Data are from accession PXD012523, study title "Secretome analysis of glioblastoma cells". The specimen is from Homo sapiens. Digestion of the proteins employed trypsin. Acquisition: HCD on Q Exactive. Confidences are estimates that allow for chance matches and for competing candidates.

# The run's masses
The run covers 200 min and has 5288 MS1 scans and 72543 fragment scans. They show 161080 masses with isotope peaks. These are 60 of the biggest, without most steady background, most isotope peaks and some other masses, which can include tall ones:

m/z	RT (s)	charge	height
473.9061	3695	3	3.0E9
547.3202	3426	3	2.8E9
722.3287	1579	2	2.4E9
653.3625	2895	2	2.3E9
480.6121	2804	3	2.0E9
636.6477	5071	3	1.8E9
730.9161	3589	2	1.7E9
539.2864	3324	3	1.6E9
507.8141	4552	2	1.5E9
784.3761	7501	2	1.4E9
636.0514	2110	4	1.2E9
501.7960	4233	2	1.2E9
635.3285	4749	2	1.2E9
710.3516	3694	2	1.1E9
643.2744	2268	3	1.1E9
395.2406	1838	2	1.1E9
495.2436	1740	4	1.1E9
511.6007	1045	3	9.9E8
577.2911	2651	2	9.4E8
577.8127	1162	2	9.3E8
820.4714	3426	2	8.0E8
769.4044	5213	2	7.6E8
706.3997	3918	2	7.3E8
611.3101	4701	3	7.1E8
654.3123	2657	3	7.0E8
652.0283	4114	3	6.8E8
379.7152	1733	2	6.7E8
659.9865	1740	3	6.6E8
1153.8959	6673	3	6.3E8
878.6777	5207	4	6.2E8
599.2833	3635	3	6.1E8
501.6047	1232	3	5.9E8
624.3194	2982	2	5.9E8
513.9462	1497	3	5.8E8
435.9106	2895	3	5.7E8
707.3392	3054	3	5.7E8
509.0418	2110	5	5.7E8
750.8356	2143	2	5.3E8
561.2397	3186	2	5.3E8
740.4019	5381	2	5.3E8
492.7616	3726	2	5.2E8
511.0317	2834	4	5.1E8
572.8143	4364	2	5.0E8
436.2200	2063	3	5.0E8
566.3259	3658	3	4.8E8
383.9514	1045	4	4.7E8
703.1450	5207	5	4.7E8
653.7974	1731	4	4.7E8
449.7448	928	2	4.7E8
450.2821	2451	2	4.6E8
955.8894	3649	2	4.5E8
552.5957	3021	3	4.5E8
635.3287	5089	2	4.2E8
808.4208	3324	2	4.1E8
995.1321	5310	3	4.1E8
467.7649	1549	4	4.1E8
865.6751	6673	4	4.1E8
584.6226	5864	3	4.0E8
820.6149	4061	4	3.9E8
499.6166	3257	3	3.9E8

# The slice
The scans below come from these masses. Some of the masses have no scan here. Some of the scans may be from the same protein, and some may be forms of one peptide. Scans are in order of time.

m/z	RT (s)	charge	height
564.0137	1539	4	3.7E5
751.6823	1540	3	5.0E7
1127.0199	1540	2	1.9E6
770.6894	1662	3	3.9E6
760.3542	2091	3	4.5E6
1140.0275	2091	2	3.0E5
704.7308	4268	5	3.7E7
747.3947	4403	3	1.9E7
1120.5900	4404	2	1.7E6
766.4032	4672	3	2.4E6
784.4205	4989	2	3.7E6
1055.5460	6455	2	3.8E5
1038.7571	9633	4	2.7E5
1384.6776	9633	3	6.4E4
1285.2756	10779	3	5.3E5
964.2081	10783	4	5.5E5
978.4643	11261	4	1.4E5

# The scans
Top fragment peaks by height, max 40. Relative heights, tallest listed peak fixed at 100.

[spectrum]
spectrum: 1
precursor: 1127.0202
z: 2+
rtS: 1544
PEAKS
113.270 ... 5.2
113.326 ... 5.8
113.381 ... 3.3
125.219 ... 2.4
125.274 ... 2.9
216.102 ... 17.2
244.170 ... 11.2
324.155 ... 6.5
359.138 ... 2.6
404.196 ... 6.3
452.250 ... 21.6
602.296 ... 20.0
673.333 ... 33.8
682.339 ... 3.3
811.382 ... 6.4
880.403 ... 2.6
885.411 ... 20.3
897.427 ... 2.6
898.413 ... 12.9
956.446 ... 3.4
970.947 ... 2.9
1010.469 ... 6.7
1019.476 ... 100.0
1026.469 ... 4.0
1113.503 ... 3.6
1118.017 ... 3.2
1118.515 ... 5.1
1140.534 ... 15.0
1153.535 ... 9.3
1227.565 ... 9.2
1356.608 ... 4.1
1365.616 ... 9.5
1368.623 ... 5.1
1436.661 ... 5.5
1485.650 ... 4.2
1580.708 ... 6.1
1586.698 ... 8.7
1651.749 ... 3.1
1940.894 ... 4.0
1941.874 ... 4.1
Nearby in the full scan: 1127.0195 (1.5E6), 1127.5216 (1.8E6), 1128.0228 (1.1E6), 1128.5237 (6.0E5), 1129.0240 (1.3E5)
Assignment: SQPPEKTEESPSAPDAPTC[+57.0215]PK 99%
Ion assignments: 324.155 PPE internal, 359.138 PTC[+57.0215] internal, 404.196 y3, 452.250 PPEK internal, 602.296 y5, 673.333 y6, 682.339 PPEKTE internal, 880.403 b8-17, 885.411 y8, 897.427 b8, 956.446 y9, 970.947 y18^2, 1010.469 y19-18^2, 1019.476 y19^2, 1026.469 b9, 1113.503 b10, 1118.017 precursor-18^2, 1118.515 precursor-17^2, 1140.534 y11, 1227.565 y12, 1356.608 y13, 1368.623 b13, 1485.650 y14, 1580.708 b15, 1586.698 y15, 1651.749 b16, 1940.894 y18

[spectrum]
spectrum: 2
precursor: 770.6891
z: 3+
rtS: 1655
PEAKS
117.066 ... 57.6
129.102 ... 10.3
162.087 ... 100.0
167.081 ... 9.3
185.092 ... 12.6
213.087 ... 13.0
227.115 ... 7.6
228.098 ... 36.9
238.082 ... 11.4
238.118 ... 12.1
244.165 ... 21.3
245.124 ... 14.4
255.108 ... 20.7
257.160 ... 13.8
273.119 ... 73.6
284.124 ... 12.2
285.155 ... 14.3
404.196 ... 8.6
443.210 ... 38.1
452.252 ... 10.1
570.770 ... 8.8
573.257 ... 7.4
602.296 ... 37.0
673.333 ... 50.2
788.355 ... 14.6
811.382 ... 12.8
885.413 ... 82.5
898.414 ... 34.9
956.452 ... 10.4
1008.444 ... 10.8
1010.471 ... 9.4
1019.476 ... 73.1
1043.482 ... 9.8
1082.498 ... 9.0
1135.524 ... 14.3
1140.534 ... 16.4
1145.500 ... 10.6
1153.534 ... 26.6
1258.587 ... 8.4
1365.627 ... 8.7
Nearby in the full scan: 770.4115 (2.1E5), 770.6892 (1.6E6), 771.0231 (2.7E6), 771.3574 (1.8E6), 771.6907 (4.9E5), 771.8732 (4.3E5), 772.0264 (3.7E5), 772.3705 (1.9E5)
Compared with scan 1, this peptide measures about 57.02 Da heavier. The peaks in common include scan 1's y3, y5, y6, y8, y9, y11 and y19^2.
Assignment: [+57.0215]-SQPPEKTEESPSAPDAPTC[+57.0215]PK 70%
Ion assignments: 117.066 a1, 129.102 y1-18, 167.081 SP-18 internal, 185.092 SP internal, 213.087 PD internal, 244.165 y2, 245.124 a2, 255.108 b2-18, 273.119 b2, 284.124 APD internal, 404.196 y3, 443.210 y8^2, 452.252 PPEK internal, 570.770 y11^2, 602.296 y5, 673.333 y6, 788.355 y7, 885.413 y8, 956.452 y9, 1010.471 y19-18^2, 1019.476 y19^2, 1043.482 y10, 1140.534 y11

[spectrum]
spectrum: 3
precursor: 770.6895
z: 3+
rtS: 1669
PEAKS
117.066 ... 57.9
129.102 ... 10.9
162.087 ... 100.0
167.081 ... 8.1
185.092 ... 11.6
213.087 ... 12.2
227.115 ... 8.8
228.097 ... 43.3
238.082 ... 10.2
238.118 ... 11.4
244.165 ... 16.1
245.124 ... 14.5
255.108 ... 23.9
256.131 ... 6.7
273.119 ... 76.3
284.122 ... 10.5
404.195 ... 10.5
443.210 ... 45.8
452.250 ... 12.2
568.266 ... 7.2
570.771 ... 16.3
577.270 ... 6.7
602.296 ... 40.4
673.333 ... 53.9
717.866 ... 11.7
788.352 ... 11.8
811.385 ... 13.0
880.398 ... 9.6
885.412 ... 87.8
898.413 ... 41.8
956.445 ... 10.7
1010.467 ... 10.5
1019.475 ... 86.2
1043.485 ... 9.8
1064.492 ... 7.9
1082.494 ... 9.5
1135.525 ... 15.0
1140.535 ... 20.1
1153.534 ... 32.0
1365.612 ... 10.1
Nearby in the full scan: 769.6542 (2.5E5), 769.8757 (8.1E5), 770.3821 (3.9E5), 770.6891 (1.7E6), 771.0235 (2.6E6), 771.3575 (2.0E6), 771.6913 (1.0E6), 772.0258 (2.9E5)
Compared with scan 1, the neutral mass is about 57.02 Da heavier. The peaks in common include scan 1's y3, y5, y6, y8, y9, y11 and y19^2.
Assignment: [+57.0215]-SQPPEKTEESPSAPDAPTC[+57.0215]PK 70%
Ion assignments: 117.066 a1, 129.102 y1-18, 167.081 SP-18 internal, 185.092 SP internal, 213.087 PD internal, 238.118 PSA-18 internal, 244.165 y2, 245.124 a2, 255.108 b2-18, 256.131 PSA internal, 273.119 b2, 284.122 APD internal, 404.195 y3, 443.210 y8^2, 452.250 PPEK internal, 570.771 y11^2, 602.296 y5, 673.333 y6, 885.412 y8, 956.445 y9, 1010.467 y19-18^2, 1019.475 y19^2, 1043.485 y10, 1140.535 y11

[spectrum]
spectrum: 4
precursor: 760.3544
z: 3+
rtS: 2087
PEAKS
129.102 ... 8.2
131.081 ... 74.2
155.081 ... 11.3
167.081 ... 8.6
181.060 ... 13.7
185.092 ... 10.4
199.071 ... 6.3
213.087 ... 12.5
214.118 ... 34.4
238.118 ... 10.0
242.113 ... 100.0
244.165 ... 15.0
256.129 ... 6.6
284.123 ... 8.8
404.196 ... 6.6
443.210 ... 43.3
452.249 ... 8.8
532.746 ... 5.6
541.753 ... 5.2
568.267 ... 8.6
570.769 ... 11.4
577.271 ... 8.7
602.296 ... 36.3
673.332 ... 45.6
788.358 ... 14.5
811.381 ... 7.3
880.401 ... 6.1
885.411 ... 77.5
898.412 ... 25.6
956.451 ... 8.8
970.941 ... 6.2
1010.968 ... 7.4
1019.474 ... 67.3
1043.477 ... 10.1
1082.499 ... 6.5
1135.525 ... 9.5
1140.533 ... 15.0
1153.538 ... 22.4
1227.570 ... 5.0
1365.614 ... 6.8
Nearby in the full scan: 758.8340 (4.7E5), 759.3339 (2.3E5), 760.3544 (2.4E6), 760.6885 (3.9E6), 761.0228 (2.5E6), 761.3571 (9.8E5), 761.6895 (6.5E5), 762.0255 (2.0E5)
Against scan 1, the neutral mass is about 26.02 Da heavier. Shared peaks include that scan's y5, y6, y8, y9, y11, y12, y18^2 and y19^2.
Assignment: [+26.0157]-SQPPEKTEESPSAPDAPTC[+57.0215]PK 85%
Ion assignments: 129.102 y1-18, 167.081 SP-18 internal, 185.092 SP internal, 213.087 PD internal, 214.118 a2, 238.118 PSA-18 internal, 242.113 b2, 244.165 y2, 256.129 PSA internal, 284.123 APD internal, 404.196 y3, 443.210 y8^2, 452.249 PPEK internal, 570.769 y11^2, 602.296 y5, 673.332 y6, 788.358 y7, 885.411 y8, 956.451 y9, 970.941 y18^2, 1010.968 y19-17^2, 1019.474 y19^2, 1043.477 y10, 1140.533 y11, 1227.570 y12

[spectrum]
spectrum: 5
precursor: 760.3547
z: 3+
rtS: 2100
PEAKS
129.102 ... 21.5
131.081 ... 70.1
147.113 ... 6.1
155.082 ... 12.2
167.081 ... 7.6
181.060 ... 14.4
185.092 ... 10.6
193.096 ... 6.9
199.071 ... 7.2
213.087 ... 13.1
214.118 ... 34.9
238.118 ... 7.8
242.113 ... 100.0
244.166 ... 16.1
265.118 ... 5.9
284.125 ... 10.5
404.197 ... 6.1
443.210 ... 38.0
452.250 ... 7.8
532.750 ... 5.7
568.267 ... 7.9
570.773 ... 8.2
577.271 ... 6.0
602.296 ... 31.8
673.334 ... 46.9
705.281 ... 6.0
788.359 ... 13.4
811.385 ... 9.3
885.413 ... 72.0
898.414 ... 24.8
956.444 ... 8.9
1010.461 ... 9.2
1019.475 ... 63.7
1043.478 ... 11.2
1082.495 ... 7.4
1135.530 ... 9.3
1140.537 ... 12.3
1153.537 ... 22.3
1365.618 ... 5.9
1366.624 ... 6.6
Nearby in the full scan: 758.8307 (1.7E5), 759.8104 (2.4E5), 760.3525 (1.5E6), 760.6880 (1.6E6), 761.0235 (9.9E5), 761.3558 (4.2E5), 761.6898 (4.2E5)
Same precursor as scan 4 and at about the same time. The peaks in common include that scan's y7, y8, y8^2, y9, y10, y11, y11^2 and y19^2.
Assignment: [+26.0157]-SQPPEKTEESPSAPDAPTC[+57.0215]PK 85%
Ion assignments: 129.102 y1-18, 147.113 y1, 167.081 SP-18 internal, 185.092 SP internal, 213.087 PD internal, 214.118 a2, 242.113 b2, 244.166 y2, 284.125 APD internal, 404.197 y3, 443.210 y8^2, 452.250 PPEK internal, 570.773 y11^2, 602.296 y5, 673.334 y6, 788.359 y7, 885.413 y8, 956.444 y9, 1010.461 y19-18^2, 1019.475 y19^2, 1043.478 y10, 1140.537 y11

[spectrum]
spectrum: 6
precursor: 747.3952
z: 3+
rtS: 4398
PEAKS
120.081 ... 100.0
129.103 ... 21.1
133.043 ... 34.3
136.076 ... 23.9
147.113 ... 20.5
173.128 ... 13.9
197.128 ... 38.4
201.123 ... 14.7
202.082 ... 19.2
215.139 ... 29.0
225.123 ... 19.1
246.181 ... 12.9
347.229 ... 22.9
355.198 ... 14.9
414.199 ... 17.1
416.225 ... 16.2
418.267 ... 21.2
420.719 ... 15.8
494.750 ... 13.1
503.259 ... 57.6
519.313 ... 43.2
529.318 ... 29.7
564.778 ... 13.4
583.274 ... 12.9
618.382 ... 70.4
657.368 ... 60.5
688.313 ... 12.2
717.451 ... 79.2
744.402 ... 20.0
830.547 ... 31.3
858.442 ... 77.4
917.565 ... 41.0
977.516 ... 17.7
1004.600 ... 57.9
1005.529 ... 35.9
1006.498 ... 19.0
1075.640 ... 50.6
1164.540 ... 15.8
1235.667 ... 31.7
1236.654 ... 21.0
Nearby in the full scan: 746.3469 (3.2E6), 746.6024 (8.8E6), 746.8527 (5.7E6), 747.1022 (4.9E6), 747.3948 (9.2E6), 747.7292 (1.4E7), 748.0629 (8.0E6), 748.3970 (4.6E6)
Assignment: RTGTLQSNFC[+57.0215]ASSLVVTATVK 99%
Ion assignments: 120.081 imm. F, 129.103 y1-18, 133.043 imm. C(cam), 147.113 y1, 197.128 TL-18 internal, 201.123 y4-17^2, 202.082 SN internal, 215.139 TL internal, 246.181 y2, 347.229 y3, 416.225 b4, 418.267 y4, 420.719 b8-18^2, 494.750 b9-17^2, 503.259 b9^2, 519.313 y5, 583.274 b10^2, 618.382 y6, 657.368 b6, 717.451 y7, 744.402 b7, 858.442 b8, 917.565 y9, 1004.600 y10, 1075.640 y11, 1235.667 y12

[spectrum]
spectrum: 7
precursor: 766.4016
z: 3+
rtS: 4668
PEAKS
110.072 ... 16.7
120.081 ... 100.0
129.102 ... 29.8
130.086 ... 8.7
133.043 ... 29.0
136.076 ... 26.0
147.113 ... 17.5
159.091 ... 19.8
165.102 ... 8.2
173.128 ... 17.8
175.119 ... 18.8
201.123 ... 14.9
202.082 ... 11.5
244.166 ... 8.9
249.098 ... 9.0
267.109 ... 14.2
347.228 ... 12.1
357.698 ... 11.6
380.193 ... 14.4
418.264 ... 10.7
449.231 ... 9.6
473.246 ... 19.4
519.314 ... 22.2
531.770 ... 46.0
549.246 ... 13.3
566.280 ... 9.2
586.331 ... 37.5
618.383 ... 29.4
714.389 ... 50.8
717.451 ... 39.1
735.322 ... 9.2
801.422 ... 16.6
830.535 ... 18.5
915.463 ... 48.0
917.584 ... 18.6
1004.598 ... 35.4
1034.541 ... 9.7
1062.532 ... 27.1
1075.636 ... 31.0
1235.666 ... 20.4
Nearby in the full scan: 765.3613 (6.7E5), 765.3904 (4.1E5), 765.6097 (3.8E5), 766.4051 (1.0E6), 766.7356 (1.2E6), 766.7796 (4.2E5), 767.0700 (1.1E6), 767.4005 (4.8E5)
Relative to scan 6, this peptide measures about 57.02 Da heavier. The peaks in common include scan 6's y3, y4, y5, y6, y7, y10, y11 and y12. Shifted by that mass, divided by the ion's charge: scan 6's b4 to 473.246, b6 to 714.389, b7 to 801.422, b8 to 915.463, b9^2 to 531.770.
Assignment: [+57.0215]-RTGTLQSNFC[+57.0215]ASSLVVTATVK 70%
Ion assignments: 120.081 imm. F, 129.102 y1-18, 130.086 y1-17, 133.043 imm. C(cam), 147.113 y1, 201.123 y4-17^2, 202.082 SN internal, 347.228 y3, 357.698 b6^2, 418.264 y4, 449.231 b8-18^2, 473.246 b4, 519.314 y5, 531.770 b9^2, 586.331 b5, 618.383 y6, 714.389 b6, 717.451 y7, 801.422 b7, 830.535 y8, 915.463 b8, 1004.598 y10, 1034.541 a9, 1062.532 b9, 1075.636 y11, 1235.666 y12

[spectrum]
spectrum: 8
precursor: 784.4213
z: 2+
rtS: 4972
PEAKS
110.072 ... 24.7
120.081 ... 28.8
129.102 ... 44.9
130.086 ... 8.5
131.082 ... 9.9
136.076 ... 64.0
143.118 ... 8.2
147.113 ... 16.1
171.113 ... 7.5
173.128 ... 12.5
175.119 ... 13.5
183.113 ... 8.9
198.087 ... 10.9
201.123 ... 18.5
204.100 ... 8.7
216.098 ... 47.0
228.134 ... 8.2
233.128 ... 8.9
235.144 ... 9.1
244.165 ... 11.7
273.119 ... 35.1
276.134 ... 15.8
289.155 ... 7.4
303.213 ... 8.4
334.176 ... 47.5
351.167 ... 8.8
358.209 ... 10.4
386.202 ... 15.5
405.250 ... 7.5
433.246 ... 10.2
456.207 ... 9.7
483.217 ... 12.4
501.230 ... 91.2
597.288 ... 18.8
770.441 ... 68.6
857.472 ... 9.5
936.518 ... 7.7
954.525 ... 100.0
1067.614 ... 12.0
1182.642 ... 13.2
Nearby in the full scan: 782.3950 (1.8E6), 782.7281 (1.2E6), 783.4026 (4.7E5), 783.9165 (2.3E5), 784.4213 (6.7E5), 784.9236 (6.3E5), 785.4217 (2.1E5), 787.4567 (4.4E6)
Assignment: [+57.0215]-TGGLDLPSPPTGASLK 65%
Ion assignments: 129.102 y1-18, 130.086 y1-17, 131.082 a1, 143.118 GL-28 internal, 147.113 y1, 171.113 GL internal, 173.128 SL-28 internal, 183.113 SL-18 internal, 198.087 b2-18, 201.123 SL internal, 216.098 b2, 228.134 GGL internal, 273.119 b3, 358.209 a4, 386.202 b4, 483.217 b5-18, 501.230 b5, 770.441 y8, 857.472 y9, 936.518 y10-18, 954.525 y10, 1067.614 y11, 1182.642 y12

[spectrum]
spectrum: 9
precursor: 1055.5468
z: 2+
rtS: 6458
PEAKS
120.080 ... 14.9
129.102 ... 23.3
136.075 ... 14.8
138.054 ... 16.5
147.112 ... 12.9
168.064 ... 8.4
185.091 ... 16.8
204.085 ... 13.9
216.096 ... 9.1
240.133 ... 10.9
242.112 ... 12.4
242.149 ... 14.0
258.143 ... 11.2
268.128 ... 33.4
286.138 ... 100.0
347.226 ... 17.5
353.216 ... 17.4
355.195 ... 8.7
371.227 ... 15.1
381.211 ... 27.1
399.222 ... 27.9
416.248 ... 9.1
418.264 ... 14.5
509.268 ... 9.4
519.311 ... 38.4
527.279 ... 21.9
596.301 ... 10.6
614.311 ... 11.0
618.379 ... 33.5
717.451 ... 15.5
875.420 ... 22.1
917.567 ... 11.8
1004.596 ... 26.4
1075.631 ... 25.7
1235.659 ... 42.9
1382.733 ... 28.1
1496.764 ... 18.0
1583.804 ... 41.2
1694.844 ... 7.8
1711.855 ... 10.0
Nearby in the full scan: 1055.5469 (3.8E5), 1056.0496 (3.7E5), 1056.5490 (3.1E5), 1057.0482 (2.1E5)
Relative to scan 6, this peptide measures about 130.08 Da lighter. The peaks in common include that scan's y4, y5, y6, y7, y9, y10, y11 and y12. Moved by the same mass: that scan's b4 to 286.138 (b3 here), b6 to 527.279 (b5 here), b7 to 614.311 (b6 here).
Assignment: [+26.0157]-TGTLQSNFC[+57.0215]ASSLVVTATVK 75%
Ion assignments: 120.080 imm. F, 129.102 y1-18, 147.112 y1, 185.091 b2, 216.096 QS internal, 242.149 LQ internal, 258.143 a3, 268.128 b3-18, 286.138 b3, 347.226 y3, 371.227 a4, 381.211 b4-18, 399.222 b4, 418.264 y4, 509.268 b5-18, 519.311 y5, 527.279 b5, 596.301 b6-18, 614.311 b6, 618.379 y6, 717.451 y7, 875.420 b8, 917.567 y9, 1004.596 y10, 1075.631 y11, 1235.659 y12, 1382.733 y13, 1496.764 y14, 1583.804 y15, 1694.844 y16-17, 1711.855 y16

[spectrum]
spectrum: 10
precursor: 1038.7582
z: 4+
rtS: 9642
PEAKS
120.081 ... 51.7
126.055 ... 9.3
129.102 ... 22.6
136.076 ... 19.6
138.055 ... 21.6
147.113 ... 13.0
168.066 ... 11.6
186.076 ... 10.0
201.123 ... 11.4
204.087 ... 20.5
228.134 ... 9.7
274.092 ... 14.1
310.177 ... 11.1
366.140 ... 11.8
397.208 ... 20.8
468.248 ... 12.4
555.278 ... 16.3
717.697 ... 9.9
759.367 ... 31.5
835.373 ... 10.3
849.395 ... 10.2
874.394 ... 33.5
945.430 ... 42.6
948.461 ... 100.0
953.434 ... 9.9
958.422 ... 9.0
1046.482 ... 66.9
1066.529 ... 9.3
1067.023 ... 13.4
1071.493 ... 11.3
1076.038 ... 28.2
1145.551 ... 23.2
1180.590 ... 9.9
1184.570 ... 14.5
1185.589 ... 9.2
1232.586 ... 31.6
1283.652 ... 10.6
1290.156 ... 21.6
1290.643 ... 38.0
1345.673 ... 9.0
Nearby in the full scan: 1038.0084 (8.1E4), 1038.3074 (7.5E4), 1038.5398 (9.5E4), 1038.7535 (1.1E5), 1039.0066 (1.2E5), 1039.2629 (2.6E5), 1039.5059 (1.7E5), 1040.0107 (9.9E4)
Assignment: LGKFC[+57.0215]GDAVPGSISSEGNELLVQFVSDLSVTADGFSASYK 90%
Ion assignments: 120.081 imm. F, 129.102 y1-18, 136.076 imm. Y, 147.113 y1, 201.123 SI internal, 228.134 VQ internal, 310.177 y2, 397.208 y3, 468.248 y4, 555.278 y5, 759.367 y7, 849.395 b8, 874.394 y8, 945.430 y9, 948.461 b9, 953.434 b19^2, 1046.482 y10, 1066.529 b21^2, 1067.023 b21^2 isotope, 1145.551 y11, 1232.586 y12, 1345.673 y13

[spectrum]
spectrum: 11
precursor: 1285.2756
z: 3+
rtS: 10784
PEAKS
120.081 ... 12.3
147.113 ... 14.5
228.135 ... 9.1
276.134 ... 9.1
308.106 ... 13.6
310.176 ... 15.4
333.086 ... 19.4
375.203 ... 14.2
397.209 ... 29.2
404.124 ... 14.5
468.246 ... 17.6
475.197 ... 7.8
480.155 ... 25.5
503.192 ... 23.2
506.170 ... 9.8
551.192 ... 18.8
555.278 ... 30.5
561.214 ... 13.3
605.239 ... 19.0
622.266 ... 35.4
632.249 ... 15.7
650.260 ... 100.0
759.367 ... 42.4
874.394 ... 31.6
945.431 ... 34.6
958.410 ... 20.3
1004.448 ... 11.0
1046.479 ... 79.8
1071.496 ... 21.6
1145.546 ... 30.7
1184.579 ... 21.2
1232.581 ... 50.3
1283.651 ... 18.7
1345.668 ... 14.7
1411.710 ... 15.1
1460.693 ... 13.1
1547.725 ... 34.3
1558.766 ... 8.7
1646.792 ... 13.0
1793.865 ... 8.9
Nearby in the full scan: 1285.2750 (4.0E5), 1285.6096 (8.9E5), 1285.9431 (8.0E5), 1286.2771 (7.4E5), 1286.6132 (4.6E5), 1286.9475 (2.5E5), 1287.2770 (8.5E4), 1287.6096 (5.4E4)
Against scan 10, the neutral mass is about 298.20 Da lighter. The peaks in common include that scan's y5, y7, y8, y9, y10, y11, y12 and y13. Moved by the same mass: scan 10's b8 to 551.192 (b5 here), b9 to 650.260 (b6 here).
Assignment: FC[+57.0215]GDAVPGSISSEGNELLVQFVSDLSVTADGFSASYK 99%
Ion assignments: 120.081 imm. F, 147.113 y1, 228.135 VQ internal, 276.134 QF internal, 308.106 b2, 310.176 y2, 333.086 C[+57.0215]GD internal, 375.203 VQF internal, 397.209 y3, 404.124 C[+57.0215]GDA internal, 468.246 y4, 480.155 b4, 551.192 b5, 555.278 y5, 622.266 a6, 632.249 b6-18, 650.260 b6, 759.367 y7, 874.394 y8, 945.431 y9, 1004.448 b10, 1046.479 y10, 1145.546 y11, 1232.581 y12, 1345.668 y13, 1460.693 y14, 1547.725 y15, 1646.792 y16, 1793.865 y17

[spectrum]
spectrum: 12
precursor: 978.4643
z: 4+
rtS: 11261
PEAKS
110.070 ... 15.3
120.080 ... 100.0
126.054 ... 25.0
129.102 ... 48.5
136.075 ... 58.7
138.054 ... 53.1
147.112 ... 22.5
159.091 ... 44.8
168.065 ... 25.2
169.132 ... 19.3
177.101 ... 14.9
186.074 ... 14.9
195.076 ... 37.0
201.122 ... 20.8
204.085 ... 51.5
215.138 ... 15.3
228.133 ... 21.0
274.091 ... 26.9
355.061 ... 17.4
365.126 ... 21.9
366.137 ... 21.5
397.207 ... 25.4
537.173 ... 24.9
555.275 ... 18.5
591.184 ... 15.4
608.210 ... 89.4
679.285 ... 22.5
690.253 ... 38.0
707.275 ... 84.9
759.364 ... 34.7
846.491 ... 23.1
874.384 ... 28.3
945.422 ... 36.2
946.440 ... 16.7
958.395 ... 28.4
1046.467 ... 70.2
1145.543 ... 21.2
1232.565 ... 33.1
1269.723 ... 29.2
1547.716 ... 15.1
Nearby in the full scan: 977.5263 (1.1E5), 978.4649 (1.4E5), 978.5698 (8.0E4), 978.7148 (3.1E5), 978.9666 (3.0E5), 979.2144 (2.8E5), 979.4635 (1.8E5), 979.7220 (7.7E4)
Assignment: [+57.0215]-FC[+57.0215]GDAVPGSISSEGNELLVQFVSDLSVTADGFSASYK 35%
Ion assignments: 120.080 imm. F, 129.102 y1-18, 136.075 imm. Y, 147.112 y1, 177.101 a1, 201.122 SI internal, 228.133 VQ internal, 365.126 b2, 397.207 y3, 537.173 b4, 555.275 y5, 608.210 b5, 679.285 a6, 707.275 b6, 759.364 y7, 874.384 y8, 945.422 y9, 1046.467 y10, 1145.543 y11, 1232.565 y12, 1547.716 y15

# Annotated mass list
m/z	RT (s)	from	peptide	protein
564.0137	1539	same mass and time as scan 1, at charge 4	SQPPEKTEESPSAPDAPTC[+57.0215]PK	PCOLCE
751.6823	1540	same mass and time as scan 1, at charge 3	SQPPEKTEESPSAPDAPTC[+57.0215]PK	PCOLCE
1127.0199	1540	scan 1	SQPPEKTEESPSAPDAPTC[+57.0215]PK	PCOLCE
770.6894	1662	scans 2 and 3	[+57.0215]-SQPPEKTEESPSAPDAPTC[+57.0215]PK (uncertain)	PCOLCE, if the peptide is right
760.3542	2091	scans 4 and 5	[+26.0157]-SQPPEKTEESPSAPDAPTC[+57.0215]PK	PCOLCE
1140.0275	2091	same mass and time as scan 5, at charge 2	[+26.0157]-SQPPEKTEESPSAPDAPTC[+57.0215]PK	PCOLCE
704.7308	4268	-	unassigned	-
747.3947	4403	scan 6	RTGTLQSNFC[+57.0215]ASSLVVTATVK	PCOLCE
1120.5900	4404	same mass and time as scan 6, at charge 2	RTGTLQSNFC[+57.0215]ASSLVVTATVK	PCOLCE
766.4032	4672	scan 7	[+57.0215]-RTGTLQSNFC[+57.0215]ASSLVVTATVK (uncertain)	PCOLCE, if the peptide is right
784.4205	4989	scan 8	[+57.0215]-TGGLDLPSPPTGASLK (uncertain)	PCOLCE, if the peptide is right
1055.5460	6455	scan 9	[+26.0157]-TGTLQSNFC[+57.0215]ASSLVVTATVK (uncertain)	PCOLCE, if the peptide is right
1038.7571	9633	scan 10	LGKFC[+57.0215]GDAVPGSISSEGNELLVQFVSDLSVTADGFSASYK	PCOLCE
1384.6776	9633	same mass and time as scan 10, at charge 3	LGKFC[+57.0215]GDAVPGSISSEGNELLVQFVSDLSVTADGFSASYK	PCOLCE
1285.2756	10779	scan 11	FC[+57.0215]GDAVPGSISSEGNELLVQFVSDLSVTADGFSASYK	PCOLCE
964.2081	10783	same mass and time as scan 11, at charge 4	FC[+57.0215]GDAVPGSISSEGNELLVQFVSDLSVTADGFSASYK	PCOLCE
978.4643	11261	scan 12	[+57.0215]-FC[+57.0215]GDAVPGSISSEGNELLVQFVSDLSVTADGFSASYK (only a guess)	PCOLCE, if the peptide is right

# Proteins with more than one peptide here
- Scans 1, 4, 5, 6, 10 and 11: 4 peptides of Procollagen C-endopeptidase enhancer 1 (PCOLCE, Q15113). These scans cover residues 232-271, 300-320 and 324-344 of its 449 residues. Scans 2, 3, 7, 8, 9 and 12 may belong here too.